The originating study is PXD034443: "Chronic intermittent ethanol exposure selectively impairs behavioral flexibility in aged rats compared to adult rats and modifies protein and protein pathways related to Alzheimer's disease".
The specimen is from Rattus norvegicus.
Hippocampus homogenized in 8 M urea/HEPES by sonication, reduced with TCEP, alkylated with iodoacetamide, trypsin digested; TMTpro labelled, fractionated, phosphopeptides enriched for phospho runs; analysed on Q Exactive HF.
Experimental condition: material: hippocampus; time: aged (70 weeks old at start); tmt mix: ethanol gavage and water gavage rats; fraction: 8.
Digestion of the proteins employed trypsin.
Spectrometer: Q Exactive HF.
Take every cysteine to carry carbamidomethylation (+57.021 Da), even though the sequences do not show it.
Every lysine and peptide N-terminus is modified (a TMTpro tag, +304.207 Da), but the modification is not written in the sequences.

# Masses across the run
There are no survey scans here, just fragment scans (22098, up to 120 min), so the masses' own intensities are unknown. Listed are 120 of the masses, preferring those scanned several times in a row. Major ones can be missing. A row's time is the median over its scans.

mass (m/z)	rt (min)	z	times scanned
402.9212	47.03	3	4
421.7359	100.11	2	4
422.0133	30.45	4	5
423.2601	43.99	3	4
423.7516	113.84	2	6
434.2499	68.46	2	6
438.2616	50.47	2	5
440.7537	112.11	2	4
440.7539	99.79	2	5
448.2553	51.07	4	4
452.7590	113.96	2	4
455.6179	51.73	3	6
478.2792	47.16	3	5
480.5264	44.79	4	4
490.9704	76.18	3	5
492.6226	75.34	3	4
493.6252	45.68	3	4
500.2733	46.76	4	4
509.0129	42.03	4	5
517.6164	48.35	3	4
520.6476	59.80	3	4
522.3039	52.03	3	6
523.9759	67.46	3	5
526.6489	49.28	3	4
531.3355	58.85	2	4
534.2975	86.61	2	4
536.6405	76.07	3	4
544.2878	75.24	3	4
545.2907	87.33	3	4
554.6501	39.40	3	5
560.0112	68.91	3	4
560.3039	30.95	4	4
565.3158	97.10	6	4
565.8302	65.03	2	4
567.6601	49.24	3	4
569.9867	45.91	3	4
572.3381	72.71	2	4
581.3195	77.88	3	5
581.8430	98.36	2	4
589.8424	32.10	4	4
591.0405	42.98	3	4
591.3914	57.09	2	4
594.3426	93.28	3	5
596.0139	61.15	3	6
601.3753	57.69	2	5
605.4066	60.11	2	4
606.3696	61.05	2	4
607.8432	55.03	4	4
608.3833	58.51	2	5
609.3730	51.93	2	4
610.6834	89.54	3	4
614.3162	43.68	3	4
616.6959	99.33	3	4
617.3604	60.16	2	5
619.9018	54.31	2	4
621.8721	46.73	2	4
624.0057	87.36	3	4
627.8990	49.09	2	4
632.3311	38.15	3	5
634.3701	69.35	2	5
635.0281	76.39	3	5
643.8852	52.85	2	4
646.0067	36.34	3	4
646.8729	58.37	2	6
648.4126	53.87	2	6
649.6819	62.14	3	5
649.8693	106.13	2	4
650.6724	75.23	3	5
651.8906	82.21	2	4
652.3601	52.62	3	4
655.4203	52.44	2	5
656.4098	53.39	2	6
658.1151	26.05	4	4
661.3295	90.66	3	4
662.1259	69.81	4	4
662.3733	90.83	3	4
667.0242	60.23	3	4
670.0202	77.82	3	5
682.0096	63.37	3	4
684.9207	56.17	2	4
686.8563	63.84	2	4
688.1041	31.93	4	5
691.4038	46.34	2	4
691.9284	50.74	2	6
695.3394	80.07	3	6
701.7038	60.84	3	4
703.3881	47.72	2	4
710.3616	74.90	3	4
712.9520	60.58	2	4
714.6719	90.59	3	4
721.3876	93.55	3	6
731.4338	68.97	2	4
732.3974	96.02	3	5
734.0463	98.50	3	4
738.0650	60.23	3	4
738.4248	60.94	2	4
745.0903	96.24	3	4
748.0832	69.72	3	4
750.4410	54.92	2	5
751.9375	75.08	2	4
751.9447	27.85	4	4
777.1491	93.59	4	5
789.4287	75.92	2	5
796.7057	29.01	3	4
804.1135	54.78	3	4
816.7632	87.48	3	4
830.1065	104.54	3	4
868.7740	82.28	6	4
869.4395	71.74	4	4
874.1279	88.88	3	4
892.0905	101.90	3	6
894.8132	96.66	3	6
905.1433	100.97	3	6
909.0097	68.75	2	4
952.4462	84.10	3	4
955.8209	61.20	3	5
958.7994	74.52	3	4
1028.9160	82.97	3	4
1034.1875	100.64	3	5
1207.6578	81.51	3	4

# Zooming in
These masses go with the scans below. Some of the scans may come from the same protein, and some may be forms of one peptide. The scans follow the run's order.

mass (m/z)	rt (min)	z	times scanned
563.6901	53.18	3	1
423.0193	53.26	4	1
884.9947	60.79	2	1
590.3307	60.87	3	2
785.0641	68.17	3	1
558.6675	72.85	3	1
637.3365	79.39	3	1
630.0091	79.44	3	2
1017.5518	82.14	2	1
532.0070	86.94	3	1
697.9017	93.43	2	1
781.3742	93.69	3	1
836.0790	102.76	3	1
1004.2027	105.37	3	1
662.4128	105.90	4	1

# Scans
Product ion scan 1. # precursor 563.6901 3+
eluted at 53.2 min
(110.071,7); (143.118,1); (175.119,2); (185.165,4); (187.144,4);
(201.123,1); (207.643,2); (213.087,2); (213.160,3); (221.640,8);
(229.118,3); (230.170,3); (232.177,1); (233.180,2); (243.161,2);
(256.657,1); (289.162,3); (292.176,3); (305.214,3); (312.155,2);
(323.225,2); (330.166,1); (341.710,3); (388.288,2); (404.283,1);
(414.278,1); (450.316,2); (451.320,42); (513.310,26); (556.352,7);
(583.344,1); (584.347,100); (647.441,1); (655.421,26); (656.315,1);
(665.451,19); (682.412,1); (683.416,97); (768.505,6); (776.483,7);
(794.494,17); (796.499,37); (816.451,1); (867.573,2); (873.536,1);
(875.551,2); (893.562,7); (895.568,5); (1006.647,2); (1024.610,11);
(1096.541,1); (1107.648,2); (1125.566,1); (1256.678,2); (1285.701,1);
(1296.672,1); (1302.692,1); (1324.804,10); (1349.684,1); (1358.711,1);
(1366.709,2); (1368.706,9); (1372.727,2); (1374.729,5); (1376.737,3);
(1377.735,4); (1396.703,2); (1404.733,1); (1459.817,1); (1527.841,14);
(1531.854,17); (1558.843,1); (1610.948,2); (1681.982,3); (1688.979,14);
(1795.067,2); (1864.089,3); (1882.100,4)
Candidate: HAAVLVETIK - confident
Ions assigned: y1 = 451.32; y3 = 665.45; y4 = 794.49; y5 = 893.56; y6 = 1006.65; b1++ = 221.64; b2 = 513.31; b3 = 584.35; b4 = 683.42; b5 = 796.50; b6 = 895.57; b7 = 1024.61; y3-H2O = 647.44; y4-H2O = 776.48; y5-H2O = 875.55; b8-H2O = 1107.65; a1 = 414.28; a3 = 556.35; a4 = 655.42; a5 = 768.51; a6 = 867.57; int VL-CO = 185.17; int VE-CO = 201.12; int VL = 213.16; int VE = 229.12; int VET-H2O = 312.16; int VET = 330.17; imm H = 110.07; intact tag = 305.21

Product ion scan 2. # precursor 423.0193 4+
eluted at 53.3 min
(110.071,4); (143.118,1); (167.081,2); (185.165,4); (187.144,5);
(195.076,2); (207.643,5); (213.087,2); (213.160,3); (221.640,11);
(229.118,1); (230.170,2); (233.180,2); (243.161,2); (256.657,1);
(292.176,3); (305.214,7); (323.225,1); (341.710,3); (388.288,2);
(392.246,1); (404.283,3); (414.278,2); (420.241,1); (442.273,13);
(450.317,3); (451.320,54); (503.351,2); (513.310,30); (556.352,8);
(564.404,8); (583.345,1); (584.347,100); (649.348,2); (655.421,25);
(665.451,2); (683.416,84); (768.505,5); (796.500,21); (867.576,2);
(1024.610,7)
The same neutral mass as scan 1, at another charge and at about the same time. Recurring here: that scan's b1++, b2, b3, b4, b5, b7, y1 and y3.
Candidate: HAAVLVETIK - confident
Ions assigned: y1 = 451.32; y2 = 564.40; y3 = 665.45; b1 = 442.27; b1++ = 221.64; b2 = 513.31; b3 = 584.35; b4 = 683.42; b5 = 796.50; b7 = 1024.61; a1 = 414.28; a3 = 556.35; a4 = 655.42; a5 = 768.51; int VL-CO = 185.17; int VL = 213.16; int VE = 229.12; imm H = 110.07; intact tag = 305.21

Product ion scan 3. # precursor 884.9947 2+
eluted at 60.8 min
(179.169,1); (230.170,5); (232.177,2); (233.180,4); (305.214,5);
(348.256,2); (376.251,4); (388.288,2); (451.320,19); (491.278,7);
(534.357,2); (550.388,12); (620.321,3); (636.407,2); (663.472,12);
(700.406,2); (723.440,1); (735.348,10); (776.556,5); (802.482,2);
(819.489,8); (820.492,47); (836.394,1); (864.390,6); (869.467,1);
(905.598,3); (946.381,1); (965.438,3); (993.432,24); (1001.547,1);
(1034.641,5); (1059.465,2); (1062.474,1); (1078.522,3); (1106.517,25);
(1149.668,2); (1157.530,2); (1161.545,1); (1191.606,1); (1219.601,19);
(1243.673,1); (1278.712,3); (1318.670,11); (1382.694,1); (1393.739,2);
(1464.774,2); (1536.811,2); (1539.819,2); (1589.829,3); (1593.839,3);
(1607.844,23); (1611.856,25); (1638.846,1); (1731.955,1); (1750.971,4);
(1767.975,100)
Candidate: ADEDEEIIVK - confident
Ions assigned: y1 = 451.32; y2 = 550.39; y3 = 663.47; y4 = 776.56; y5 = 905.60; y6 = 1034.64; y7 = 1149.67; y8 = 1278.71; y9 = 1393.74; b1 = 376.25; b2 = 491.28; b3 = 620.32; b4 = 735.35; b5 = 864.39; b6 = 993.43; b7 = 1106.52; b8 = 1219.60; b9 = 1318.67; a1 = 348.26; a5 = 836.39; a6 = 965.44; a7 = 1078.52; a8 = 1191.61; intact tag = 305.21

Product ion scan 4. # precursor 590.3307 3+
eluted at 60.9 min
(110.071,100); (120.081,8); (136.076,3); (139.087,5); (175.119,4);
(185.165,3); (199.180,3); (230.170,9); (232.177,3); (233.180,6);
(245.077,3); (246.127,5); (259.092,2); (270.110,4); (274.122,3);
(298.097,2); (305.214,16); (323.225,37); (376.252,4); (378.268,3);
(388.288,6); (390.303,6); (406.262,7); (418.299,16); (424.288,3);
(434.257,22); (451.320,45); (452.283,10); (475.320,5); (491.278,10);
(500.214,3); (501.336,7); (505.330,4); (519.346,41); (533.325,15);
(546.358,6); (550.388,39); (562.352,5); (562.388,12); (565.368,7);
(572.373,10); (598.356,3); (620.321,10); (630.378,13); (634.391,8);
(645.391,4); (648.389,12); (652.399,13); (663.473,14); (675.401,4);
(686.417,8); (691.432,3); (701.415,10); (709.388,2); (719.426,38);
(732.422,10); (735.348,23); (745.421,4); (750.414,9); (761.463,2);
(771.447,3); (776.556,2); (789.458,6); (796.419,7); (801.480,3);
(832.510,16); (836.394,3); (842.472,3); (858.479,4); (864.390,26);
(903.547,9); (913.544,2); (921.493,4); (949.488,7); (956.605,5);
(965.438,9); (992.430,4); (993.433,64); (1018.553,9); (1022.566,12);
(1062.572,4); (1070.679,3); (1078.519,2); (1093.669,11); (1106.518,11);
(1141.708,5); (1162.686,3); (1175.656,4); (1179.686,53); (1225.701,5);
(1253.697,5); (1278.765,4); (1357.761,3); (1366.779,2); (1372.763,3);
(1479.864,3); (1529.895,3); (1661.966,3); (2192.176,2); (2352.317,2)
The same neutral mass as scan 3, in a different charge state and at about the same time. Shared peaks include scan 3's b4, b5, b6, b7, y1, y2, y3 and y4.
Candidate: ADEDEEIIVK - confident
Ions assigned: y1 = 451.32; y2 = 550.39; y3 = 663.47; y4 = 776.56; b1 = 376.25; b2 = 491.28; b3 = 620.32; b4 = 735.35; b5 = 864.39; b6 = 993.43; b7 = 1106.52; a5 = 836.39; a6 = 965.44; a7 = 1078.52; intact tag = 305.21

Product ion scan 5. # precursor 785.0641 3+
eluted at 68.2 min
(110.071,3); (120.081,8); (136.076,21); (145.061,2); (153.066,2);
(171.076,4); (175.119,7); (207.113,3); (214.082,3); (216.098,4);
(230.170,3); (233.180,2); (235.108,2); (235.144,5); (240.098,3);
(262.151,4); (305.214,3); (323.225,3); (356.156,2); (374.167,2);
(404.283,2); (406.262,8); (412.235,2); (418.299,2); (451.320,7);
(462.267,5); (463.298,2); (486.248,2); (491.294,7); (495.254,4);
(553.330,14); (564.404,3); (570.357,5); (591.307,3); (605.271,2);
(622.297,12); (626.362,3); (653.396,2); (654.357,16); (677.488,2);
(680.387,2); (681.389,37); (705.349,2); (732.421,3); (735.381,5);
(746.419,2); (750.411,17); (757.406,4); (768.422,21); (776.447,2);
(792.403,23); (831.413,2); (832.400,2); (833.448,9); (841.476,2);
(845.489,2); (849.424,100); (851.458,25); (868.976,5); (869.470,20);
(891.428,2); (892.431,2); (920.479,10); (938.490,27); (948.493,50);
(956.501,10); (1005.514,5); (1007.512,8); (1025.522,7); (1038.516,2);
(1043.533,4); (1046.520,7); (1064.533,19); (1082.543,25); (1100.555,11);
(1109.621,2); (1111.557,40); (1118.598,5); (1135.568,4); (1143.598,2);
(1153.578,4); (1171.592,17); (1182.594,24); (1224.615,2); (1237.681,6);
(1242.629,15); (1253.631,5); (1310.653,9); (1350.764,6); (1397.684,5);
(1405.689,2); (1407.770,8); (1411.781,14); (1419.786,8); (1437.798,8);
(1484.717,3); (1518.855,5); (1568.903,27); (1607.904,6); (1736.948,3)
Candidate: TFQSTSSGAAYVGGICSLSR - confident
Ions assigned: y1 = 175.12; y2 = 262.15; y4 = 462.27; y5 = 622.30; y6 = 735.38; y7 = 792.40; y8 = 849.42; y9 = 948.49; y10 = 1111.56; y11 = 1182.59; y12 = 1253.63; y13 = 1310.65; y14 = 1397.68; y15 = 1484.72; b1 = 406.26; b2 = 553.33; b3 = 681.39; b4 = 768.42; b5 = 869.47; b6 = 956.50; b7 = 1043.53; b8 = 1100.56; b9 = 1171.59; b10 = 1242.63; b11 = 1405.69; y5-NH3 = 605.27; y8-H2O = 831.41; y8-NH3 = 832.40; b4-H2O = 750.41; b5-H2O = 851.46; b6-H2O = 938.49; b7-H2O = 1025.52; b8-H2O = 1082.54; b9-H2O = 1153.58; b10-H2O = 1224.62; a3 = 653.40; a5 = 841.48; a9 = 1143.60; int SG = 145.06; int AY-CO = 207.11; int QS = 216.10; int AY = 235.11; imm F = 120.08; imm Y = 136.08; intact tag = 305.21

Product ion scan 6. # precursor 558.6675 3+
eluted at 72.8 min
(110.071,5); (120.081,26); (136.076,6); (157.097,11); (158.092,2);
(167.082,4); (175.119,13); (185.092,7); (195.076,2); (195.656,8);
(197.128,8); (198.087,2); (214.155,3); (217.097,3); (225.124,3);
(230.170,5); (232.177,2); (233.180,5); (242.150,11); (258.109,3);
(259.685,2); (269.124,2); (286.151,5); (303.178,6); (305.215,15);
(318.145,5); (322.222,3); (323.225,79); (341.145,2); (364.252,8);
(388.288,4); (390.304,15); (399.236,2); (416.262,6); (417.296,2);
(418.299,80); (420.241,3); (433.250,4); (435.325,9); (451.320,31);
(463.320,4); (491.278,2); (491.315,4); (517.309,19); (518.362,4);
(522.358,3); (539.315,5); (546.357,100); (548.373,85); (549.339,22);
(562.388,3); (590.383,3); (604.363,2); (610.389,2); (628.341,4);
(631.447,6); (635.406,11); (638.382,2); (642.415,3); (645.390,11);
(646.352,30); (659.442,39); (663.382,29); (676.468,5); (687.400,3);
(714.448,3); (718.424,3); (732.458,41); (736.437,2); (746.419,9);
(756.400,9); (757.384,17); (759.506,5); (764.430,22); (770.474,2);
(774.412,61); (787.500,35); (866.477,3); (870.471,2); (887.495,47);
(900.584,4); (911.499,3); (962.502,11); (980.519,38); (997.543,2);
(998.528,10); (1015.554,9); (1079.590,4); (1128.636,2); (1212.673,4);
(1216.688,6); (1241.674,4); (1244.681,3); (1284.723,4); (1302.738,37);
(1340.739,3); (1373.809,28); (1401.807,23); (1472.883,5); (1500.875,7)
Candidate: IQLQIQETLQR - confident
Ions assigned: y1 = 175.12; y2 = 303.18; y3 = 416.26; y4 = 517.31; y5 = 646.35; y6 = 774.41; y7 = 887.50; y8 = 1015.55; y9 = 1128.64; b1 = 418.30; b2 = 546.36; b3 = 659.44; b4 = 787.50; b5 = 900.58; y1-NH3 = 158.09; y2-NH3 = 286.15; y3-NH3 = 399.24; y5-H2O = 628.34; y6-H2O = 756.40; y6-NH3 = 757.38; y7-NH3 = 870.47; y8-H2O = 997.54; y8-NH3 = 998.53; b3-NH3 = 642.42; b4-NH3 = 770.47; a1 = 390.30; a2 = 518.36; a3 = 631.45; a4 = 759.51; int QL-CO = 214.16; int QL = 242.15; int QE = 258.11; intact tag = 305.22

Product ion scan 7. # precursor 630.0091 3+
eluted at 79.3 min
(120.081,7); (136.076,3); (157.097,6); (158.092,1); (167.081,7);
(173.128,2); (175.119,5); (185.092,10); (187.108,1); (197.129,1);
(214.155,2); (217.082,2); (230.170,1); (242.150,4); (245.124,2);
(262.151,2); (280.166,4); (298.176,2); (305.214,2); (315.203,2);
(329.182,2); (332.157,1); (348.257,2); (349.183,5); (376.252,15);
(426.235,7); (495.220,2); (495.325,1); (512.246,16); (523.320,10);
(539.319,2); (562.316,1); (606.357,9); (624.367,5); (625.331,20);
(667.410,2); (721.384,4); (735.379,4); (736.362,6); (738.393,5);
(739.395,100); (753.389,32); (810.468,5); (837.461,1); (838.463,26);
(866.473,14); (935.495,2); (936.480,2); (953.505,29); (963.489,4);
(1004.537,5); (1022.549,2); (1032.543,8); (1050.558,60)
Candidate: AFTDVPSIQIYSSR - confident
Ions assigned: y1 = 175.12; y2 = 262.15; y3 = 349.18; y4 = 512.25; y5 = 625.33; y6 = 753.39; y7 = 866.47; y8 = 953.51; y9 = 1050.56; b1 = 376.25; b2 = 523.32; b3 = 624.37; b4 = 739.40; b5 = 838.46; b7 = 1022.55; y1-NH3 = 158.09; y2-NH3 = 245.12; y3-NH3 = 332.16; y4-NH3 = 495.22; y6-H2O = 735.38; y6-NH3 = 736.36; y8-H2O = 935.50; y8-NH3 = 936.48; y9-H2O = 1032.54; b3-H2O = 606.36; b4-H2O = 721.38; b7-H2O = 1004.54; a1 = 348.26; a2 = 495.33; a5 = 810.47; int PS-CO = 157.10; int PS-H2O = 167.08; int PS = 185.09; int VP = 197.13; int IQ-CO = 214.16; int TD = 217.08; int IQ = 242.15; int PSI-H2O = 280.17; int PSI = 298.18; int SIQ = 329.18; int PSIQ = 426.24; int PSIQI = 539.32; imm F = 120.08; imm Y = 136.08; intact tag = 305.21

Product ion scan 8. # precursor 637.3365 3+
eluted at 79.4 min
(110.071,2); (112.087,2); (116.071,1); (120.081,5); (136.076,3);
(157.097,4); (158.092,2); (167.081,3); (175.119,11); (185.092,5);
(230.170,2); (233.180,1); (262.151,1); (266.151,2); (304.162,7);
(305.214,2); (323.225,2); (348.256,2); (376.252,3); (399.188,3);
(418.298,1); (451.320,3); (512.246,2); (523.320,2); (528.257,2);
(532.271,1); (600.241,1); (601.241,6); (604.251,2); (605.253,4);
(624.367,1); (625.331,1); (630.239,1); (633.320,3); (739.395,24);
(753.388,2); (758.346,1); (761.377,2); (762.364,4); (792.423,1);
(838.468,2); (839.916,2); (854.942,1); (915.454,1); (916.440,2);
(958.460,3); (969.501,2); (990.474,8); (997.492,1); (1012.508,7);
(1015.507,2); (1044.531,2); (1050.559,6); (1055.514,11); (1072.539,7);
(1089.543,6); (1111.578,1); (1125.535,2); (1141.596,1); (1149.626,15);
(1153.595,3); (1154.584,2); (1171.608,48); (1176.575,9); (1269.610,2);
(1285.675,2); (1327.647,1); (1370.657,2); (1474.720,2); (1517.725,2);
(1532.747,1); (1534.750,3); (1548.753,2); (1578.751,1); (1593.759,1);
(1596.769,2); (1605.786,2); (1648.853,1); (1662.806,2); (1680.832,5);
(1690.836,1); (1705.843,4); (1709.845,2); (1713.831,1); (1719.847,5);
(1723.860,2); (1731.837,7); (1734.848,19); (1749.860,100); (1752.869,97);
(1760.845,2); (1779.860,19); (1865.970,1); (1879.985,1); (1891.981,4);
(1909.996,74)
Candidate: AFTDVPSIQIYSSR with a sodium ion in place of a proton (+21.982 Da); the site is not settled - tentative
Ions assigned: y1 = 175.12; y2 = 262.15; y4 = 512.25; y5 = 625.33; y6 = 753.39; y9 = 1050.56; y10 = 1149.63; y13 = 1534.75; b1 = 376.25; b2 = 523.32; b3 = 624.37; b4 = 761.38; b7 = 1044.53; b9 = 1285.68; b12 = 1648.85; y1-NH3 = 158.09; y5-H2O++ = 304.16; y11-NH3 = 1269.61; y12-NH3 = 1370.66; y13-NH3 = 1517.73; a1 = 348.26; p = 1910.00; imm R-NH3 = 112.09; imm F = 120.08; imm Y = 136.08; intact tag = 305.21

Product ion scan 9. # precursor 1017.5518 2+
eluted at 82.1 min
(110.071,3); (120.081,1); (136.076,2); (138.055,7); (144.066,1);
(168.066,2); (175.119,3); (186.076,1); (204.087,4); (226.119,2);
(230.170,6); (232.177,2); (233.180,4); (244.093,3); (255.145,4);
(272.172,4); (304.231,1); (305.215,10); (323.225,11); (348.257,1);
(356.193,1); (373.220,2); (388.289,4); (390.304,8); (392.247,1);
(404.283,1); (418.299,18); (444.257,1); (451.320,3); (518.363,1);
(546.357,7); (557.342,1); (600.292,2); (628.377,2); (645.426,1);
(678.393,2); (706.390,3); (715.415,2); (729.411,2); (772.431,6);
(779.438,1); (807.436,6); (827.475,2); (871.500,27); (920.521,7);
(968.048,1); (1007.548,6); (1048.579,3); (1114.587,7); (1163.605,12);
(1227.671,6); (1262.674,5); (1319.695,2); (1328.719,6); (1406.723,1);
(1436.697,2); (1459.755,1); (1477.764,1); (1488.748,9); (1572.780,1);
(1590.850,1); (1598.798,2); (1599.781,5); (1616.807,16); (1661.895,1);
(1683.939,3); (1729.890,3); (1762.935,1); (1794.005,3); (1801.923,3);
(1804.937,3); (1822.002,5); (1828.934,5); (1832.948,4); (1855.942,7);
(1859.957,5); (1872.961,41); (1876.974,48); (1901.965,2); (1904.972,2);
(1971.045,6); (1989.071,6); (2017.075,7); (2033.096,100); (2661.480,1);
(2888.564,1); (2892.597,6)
Candidate: IQCTLQDVGSALATPR - confident
Ions assigned: y1 = 175.12; y2 = 272.17; y3 = 373.22; y4 = 444.26; y5 = 557.34; y6 = 628.38; y7 = 715.42; y8 = 772.43; y9 = 871.50; y11 = 1114.59; y12 = 1227.67; y13 = 1328.72; y14 = 1488.75; y15 = 1616.81; b1 = 418.30; b2 = 546.36; b3 = 706.39; b4 = 807.44; b5 = 920.52; b6 = 1048.58; b7 = 1163.61; b8 = 1262.67; b9 = 1319.70; b10 = 1406.72; b11 = 1477.76; b12 = 1590.85; b13 = 1661.90; b14 = 1762.94; y2-NH3 = 255.15; y3-NH3 = 356.19; y15-H2O = 1598.80; y15-NH3 = 1599.78; b11-H2O = 1459.76; a1 = 390.30; a2 = 518.36; a3 = 678.39; a4 = 779.44; intact tag = 305.22

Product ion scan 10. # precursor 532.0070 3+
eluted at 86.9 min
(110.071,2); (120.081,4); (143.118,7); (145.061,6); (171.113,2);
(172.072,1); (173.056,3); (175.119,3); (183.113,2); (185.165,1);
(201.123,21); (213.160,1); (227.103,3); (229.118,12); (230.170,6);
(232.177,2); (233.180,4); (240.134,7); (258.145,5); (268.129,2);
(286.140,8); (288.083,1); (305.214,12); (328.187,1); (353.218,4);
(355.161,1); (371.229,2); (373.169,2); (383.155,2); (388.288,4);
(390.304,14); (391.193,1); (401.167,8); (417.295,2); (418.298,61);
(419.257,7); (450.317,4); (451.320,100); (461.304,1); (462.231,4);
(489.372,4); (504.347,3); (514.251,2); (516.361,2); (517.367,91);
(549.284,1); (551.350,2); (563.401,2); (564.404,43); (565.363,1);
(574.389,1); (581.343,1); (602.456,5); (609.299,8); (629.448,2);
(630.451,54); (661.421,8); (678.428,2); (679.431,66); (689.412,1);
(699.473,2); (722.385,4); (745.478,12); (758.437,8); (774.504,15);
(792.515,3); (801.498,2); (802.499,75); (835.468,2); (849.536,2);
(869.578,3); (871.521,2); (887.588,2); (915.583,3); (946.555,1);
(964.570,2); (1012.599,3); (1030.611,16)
Candidate: IVLN(+0.98)GIDLK - confident
Ions assigned: y1 = 451.32; y2 = 564.40; y3 = 679.43; y4 = 792.52; y5 = 849.54; y6 = 964.57; b1 = 418.30; b2 = 517.37; b3 = 630.45; b4 = 745.48; b5 = 802.50; b6 = 915.58; b7 = 1030.61; y3-H2O = 661.42; y4-H2O = 774.50; y6-H2O = 946.56; b7-H2O = 1012.60; a1 = 390.30; a2 = 489.37; a3 = 602.46; a6 = 887.59; int GI-CO = 143.12; int N(+0.98)G-CO = 145.06; int GI = 171.11; int N(+0.98)G = 173.06; int VL-CO = 185.17; int LN(+0.98)-CO = 201.12; int VL = 213.16; int LN(+0.98) = 229.12; int LN(+0.98)G = 286.14; int VLN(+0.98) = 328.19; int N(+0.98)GID = 401.17; intact tag = 305.21

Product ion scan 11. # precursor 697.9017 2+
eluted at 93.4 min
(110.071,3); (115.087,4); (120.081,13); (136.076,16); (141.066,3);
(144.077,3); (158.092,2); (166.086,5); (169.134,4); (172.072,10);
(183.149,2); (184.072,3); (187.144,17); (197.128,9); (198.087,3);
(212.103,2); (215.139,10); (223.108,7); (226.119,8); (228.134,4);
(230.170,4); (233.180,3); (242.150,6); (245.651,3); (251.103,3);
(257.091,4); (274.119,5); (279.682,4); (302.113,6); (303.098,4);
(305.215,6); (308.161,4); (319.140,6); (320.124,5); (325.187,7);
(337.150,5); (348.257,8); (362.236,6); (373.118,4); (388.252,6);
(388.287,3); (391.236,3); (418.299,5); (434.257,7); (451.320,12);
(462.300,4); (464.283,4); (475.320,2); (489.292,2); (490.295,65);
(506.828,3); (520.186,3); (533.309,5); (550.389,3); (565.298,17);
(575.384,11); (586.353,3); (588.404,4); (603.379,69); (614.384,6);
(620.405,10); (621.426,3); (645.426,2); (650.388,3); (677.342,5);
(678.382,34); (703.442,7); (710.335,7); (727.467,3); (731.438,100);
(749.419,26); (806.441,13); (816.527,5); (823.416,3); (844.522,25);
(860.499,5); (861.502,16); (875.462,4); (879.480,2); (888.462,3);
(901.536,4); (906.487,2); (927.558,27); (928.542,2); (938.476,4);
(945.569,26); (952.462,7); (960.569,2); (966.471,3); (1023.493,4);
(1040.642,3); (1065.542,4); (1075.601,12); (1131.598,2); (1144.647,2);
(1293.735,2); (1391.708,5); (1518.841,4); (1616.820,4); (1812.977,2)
Candidate: GQIQITINGF - confident
Ions assigned: y1 = 166.09; y2 = 223.11; y3 = 337.15; b1 = 362.24; b2 = 490.30; b3 = 603.38; b4 = 731.44; b5 = 844.52; b6 = 945.57; y3-H2O = 319.14; y3-NH3 = 320.12; b3-NH3 = 586.35; b6-H2O = 927.56; b6-NH3 = 928.54; b7-H2O = 1040.64; a2 = 462.30; a3 = 575.38; a4 = 703.44; a5 = 816.53; int NG-CO = 144.08; int NG = 172.07; int IT-CO = 187.14; int IT-H2O = 197.13; int IT = 215.14; int IN = 228.13; int QI = 242.15; imm F = 120.08; intact tag = 305.22

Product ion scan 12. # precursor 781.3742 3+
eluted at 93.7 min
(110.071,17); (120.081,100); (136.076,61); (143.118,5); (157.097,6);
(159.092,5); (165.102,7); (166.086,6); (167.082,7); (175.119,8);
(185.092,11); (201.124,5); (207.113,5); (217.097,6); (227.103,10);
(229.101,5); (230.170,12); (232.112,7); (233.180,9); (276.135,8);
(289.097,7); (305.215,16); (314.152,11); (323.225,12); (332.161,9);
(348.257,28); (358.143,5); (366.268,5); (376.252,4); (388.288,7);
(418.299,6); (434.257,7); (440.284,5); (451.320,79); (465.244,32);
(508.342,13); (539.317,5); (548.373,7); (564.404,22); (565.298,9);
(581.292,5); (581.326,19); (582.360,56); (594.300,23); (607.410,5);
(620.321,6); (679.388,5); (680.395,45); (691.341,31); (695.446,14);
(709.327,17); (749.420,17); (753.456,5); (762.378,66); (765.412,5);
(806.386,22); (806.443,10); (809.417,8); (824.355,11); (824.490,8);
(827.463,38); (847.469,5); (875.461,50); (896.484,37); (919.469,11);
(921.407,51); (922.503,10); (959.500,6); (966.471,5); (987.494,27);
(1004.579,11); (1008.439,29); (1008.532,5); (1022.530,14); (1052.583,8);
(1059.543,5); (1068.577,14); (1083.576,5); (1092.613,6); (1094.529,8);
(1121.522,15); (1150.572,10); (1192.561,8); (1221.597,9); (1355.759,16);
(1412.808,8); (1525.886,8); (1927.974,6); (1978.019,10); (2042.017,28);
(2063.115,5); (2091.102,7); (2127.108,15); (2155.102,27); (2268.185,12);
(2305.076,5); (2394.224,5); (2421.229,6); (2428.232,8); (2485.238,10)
Candidate: FEVFCYALSPDDGTNFR - confident
Ions assigned: y1 = 175.12; y5 = 594.30; y6 = 709.33; y7 = 824.36; y8 = 921.41; y9 = 1008.44; y10 = 1121.52; y11 = 1192.56; b2 = 581.33; b3 = 680.40; b4 = 827.46; b5 = 987.49; b7 = 1221.60; a5 = 959.50; imm F = 120.08; imm Y = 136.08; intact tag = 305.22

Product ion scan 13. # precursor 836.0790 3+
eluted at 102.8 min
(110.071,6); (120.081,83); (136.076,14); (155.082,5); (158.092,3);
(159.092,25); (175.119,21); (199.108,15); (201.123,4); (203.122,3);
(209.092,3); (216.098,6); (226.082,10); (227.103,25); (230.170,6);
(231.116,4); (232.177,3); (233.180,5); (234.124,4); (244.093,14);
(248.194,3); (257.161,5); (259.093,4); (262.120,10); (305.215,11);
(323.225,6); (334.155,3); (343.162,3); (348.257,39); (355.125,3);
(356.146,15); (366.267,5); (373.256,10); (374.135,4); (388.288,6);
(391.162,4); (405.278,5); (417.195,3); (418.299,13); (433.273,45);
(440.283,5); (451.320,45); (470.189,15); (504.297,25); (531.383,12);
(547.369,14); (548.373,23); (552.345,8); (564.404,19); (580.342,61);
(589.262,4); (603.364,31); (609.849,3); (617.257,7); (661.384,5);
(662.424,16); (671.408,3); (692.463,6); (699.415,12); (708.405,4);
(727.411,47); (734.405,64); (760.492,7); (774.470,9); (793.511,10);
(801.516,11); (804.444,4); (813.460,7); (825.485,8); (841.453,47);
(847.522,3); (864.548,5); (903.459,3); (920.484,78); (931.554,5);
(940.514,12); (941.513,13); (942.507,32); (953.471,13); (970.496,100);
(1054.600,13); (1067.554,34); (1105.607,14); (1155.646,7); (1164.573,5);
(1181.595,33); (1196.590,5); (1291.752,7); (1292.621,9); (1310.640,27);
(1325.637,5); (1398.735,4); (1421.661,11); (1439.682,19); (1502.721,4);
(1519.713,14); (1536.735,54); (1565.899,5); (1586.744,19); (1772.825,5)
Candidate: QFFNEPEENFWMVMVVR - confident
Ions assigned: y1 = 175.12; y3 = 373.26; y4 = 504.30; y5 = 603.36; y6 = 734.41; y7 = 920.48; y9 = 1181.60; y10 = 1310.64; y12 = 1536.74; b1 = 433.27; b2 = 580.34; b3 = 727.41; b4 = 841.45; b5 = 970.50; b6 = 1067.55; b7 = 1196.59; b8 = 1325.64; b9 = 1439.68; b10 = 1586.74; b11 = 1772.83; y1-NH3 = 158.09; y2-NH3 = 257.16; y7-NH3 = 903.46; y9-NH3 = 1164.57; y10-H2O = 1292.62; y12-NH3 = 1519.71; b5-NH3 = 953.47; b9-H2O = 1421.66; a1 = 405.28; a2 = 552.35; a3 = 699.42; a4 = 813.46; a5 = 942.51; int EP-CO = 199.11; int MV-CO = 203.12; int EP-H2O = 209.09; int NE-CO = 216.10; int NE-H2O = 226.08; int EP = 227.10; int MV = 231.12; int FN-CO = 234.12; int NE = 244.09; int EE = 259.09; int FN = 262.12; int FW = 334.16; int EPE = 356.15; int FNE = 391.16; int WMV = 417.20; int NEPE = 470.19; int PEENF = 617.26; imm F = 120.08; imm W = 159.09; intact tag = 305.22

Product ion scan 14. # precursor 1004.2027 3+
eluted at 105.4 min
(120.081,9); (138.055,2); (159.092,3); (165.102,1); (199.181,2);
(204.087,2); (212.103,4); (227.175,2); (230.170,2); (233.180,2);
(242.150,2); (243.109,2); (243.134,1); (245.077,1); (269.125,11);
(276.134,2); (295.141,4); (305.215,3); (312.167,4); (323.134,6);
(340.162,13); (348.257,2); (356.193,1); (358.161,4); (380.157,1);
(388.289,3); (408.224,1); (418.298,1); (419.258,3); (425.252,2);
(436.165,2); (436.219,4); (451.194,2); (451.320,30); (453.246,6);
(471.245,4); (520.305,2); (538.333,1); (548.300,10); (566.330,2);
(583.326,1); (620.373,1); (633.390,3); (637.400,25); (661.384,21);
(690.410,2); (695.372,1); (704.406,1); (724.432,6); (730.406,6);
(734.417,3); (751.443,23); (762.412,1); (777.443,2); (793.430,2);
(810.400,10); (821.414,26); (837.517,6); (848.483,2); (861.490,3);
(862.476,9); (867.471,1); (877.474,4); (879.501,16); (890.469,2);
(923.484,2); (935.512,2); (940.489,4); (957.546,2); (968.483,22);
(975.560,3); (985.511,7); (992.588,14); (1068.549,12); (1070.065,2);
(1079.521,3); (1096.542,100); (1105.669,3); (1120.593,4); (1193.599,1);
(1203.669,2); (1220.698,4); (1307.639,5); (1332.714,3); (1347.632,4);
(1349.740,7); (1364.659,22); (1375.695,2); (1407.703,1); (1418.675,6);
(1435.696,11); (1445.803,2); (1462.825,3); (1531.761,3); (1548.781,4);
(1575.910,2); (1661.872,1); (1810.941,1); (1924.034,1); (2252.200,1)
Candidate: NEICFQPNGALIEDILQNWK - confident
Ions assigned: y1 = 451.32; y2 = 637.40; y3 = 751.44; y4 = 879.50; y5 = 992.59; y6 = 1105.67; y7 = 1220.70; y8 = 1349.74; y9 = 1462.83; y10 = 1575.91; b1 = 419.26; b2 = 548.30; b3 = 661.38; b4 = 821.41; b5 = 968.48; b6 = 1096.54; b7 = 1193.60; b8 = 1307.64; b9 = 1364.66; b10 = 1435.70; b11 = 1548.78; b12 = 1661.87; y2-NH3 = 620.37; y3-NH3 = 734.42; y4-H2O = 861.49; y4-NH3 = 862.48; y5-NH3 = 975.56; y7-NH3 = 1203.67; y8-NH3 = 1332.71; y9-NH3 = 1445.80; b6-NH3 = 1079.52; b9-NH3 = 1347.63; b10-NH3 = 1418.68; b11-NH3 = 1531.76; a2 = 520.31; a3 = 633.39; a5 = 940.49; a6 = 1068.55; a10 = 1407.70; int LI-CO = 199.18; int PN = 212.10; int LI = 227.18; int LQ = 242.15; int QN = 243.11; int EI = 243.13; int ED = 245.08; int PNG = 269.13; int FQ = 276.13; int QPN = 340.16; int LQN = 356.19; int IED = 358.16; int CFQ = 436.17; int PNGAL = 453.25; int LIED = 471.25; int PNGALI = 566.33; imm F = 120.08; imm W = 159.09; intact tag = 305.22

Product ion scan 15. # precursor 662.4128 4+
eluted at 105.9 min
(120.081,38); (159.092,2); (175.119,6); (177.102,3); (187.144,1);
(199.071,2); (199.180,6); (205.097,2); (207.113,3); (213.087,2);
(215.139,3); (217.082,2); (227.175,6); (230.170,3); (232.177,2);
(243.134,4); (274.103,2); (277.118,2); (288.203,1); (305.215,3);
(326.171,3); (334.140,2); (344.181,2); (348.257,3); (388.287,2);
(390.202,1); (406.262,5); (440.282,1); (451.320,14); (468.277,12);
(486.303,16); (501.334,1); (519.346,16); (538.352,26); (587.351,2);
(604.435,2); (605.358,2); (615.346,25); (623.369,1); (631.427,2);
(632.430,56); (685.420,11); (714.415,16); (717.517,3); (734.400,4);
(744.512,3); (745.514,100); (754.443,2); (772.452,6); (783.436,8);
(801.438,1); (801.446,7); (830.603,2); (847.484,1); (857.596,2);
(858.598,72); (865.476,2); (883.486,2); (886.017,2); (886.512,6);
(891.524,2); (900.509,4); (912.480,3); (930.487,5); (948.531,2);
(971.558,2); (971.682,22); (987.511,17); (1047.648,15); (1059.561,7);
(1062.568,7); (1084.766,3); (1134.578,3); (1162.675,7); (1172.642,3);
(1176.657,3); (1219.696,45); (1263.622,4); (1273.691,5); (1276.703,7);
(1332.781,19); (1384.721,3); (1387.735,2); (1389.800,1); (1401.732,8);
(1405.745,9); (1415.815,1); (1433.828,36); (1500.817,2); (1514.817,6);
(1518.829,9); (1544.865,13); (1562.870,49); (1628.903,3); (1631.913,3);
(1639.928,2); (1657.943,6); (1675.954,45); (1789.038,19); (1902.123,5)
Candidate: TILLLLLETLGDKEPTIR - confident
Ions assigned: y1 = 175.12; y2 = 288.20; y4 = 486.30; y5 = 615.35; y6 = 1047.65; y7 = 1162.68; y8 = 1219.70; y9 = 1332.78; y10 = 1433.83; y11 = 1562.87; y12 = 1675.95; y13 = 1789.04; y14 = 1902.12; b1 = 406.26; b2 = 519.35; b3 = 632.43; b4 = 745.51; b5 = 858.60; b6 = 971.68; b7 = 1084.77; y10-H2O = 1415.82; y11-H2O = 1544.87; y12-H2O = 1657.94; y13-H2O++ = 886.02; y13-NH3++ = 886.51; b2-H2O = 501.33; a3 = 604.44; a4 = 717.52; a5 = 830.60; int TL-CO = 187.14; int IL-CO = 199.18; int TL = 215.14; int IL = 227.18; int LE = 243.13; int LET-H2O = 326.17; int LET = 344.18; int GDK = 605.36; int GDKE = 734.40; intact tag = 305.22

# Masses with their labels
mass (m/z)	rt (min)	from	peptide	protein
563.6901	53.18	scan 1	HAAVLVETIK	Clasp2
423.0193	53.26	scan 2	HAAVLVETIK	Clasp2
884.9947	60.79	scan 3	ADEDEEIIVK	Ccz1
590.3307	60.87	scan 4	ADEDEEIIVK	Ccz1
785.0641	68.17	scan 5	TFQSTSSGAAYVGGICSLSR	Adam11
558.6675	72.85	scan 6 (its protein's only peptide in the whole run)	IQLQIQETLQR	Nup155 (rests on one peptide)
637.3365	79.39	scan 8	AFTDVPSIQIYSSR + a sodium ion in place of a proton (+21.982 Da) (site open) (only a guess)	Clasp2, if the peptide is right
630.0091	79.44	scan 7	AFTDVPSIQIYSSR	Clasp2
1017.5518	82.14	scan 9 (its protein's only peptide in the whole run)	IQCTLQDVGSALATPR	Mmab (rests on one peptide)
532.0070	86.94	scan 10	IVLN(+0.98)GIDLK	Ogt
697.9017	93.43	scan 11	GQIQITINGF	Ogt
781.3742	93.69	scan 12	FEVFCYALSPDDGTNFR	Ogt
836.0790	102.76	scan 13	QFFNEPEENFWMVMVVR	Ccz1
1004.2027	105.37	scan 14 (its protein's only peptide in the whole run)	NEICFQPNGALIEDILQNWK	Ogfr (rests on one peptide)
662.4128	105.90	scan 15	TILLLLLETLGDKEPTIR	Clasp2

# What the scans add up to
- Scans 1, 2, 7 and 15: 3 peptides of CLIP-associating protein 2 (Clasp2, Q99JD4). These scans cover residues 79-92, 257-266 and 1094-1111 of its 1286 residues. Scan 8 may belong here too.
- Scans 3, 4 and 13: 2 peptides of CCZ1 homolog, vacuolar protein trafficking and biogenesis associated (Ccz1, A0A0G2JUB1). These scans cover residues 89-105 and 423-432 of its 534 residues.
- Scans 10, 11 and 12: 3 peptides of UDP-N-acetylglucosamine--peptide N-acetylglucosaminyltransferase 110 kDa subunit (Ogt, P56558). These scans cover residues 576-592, 724-732 and 783-792 of its 1036 residues.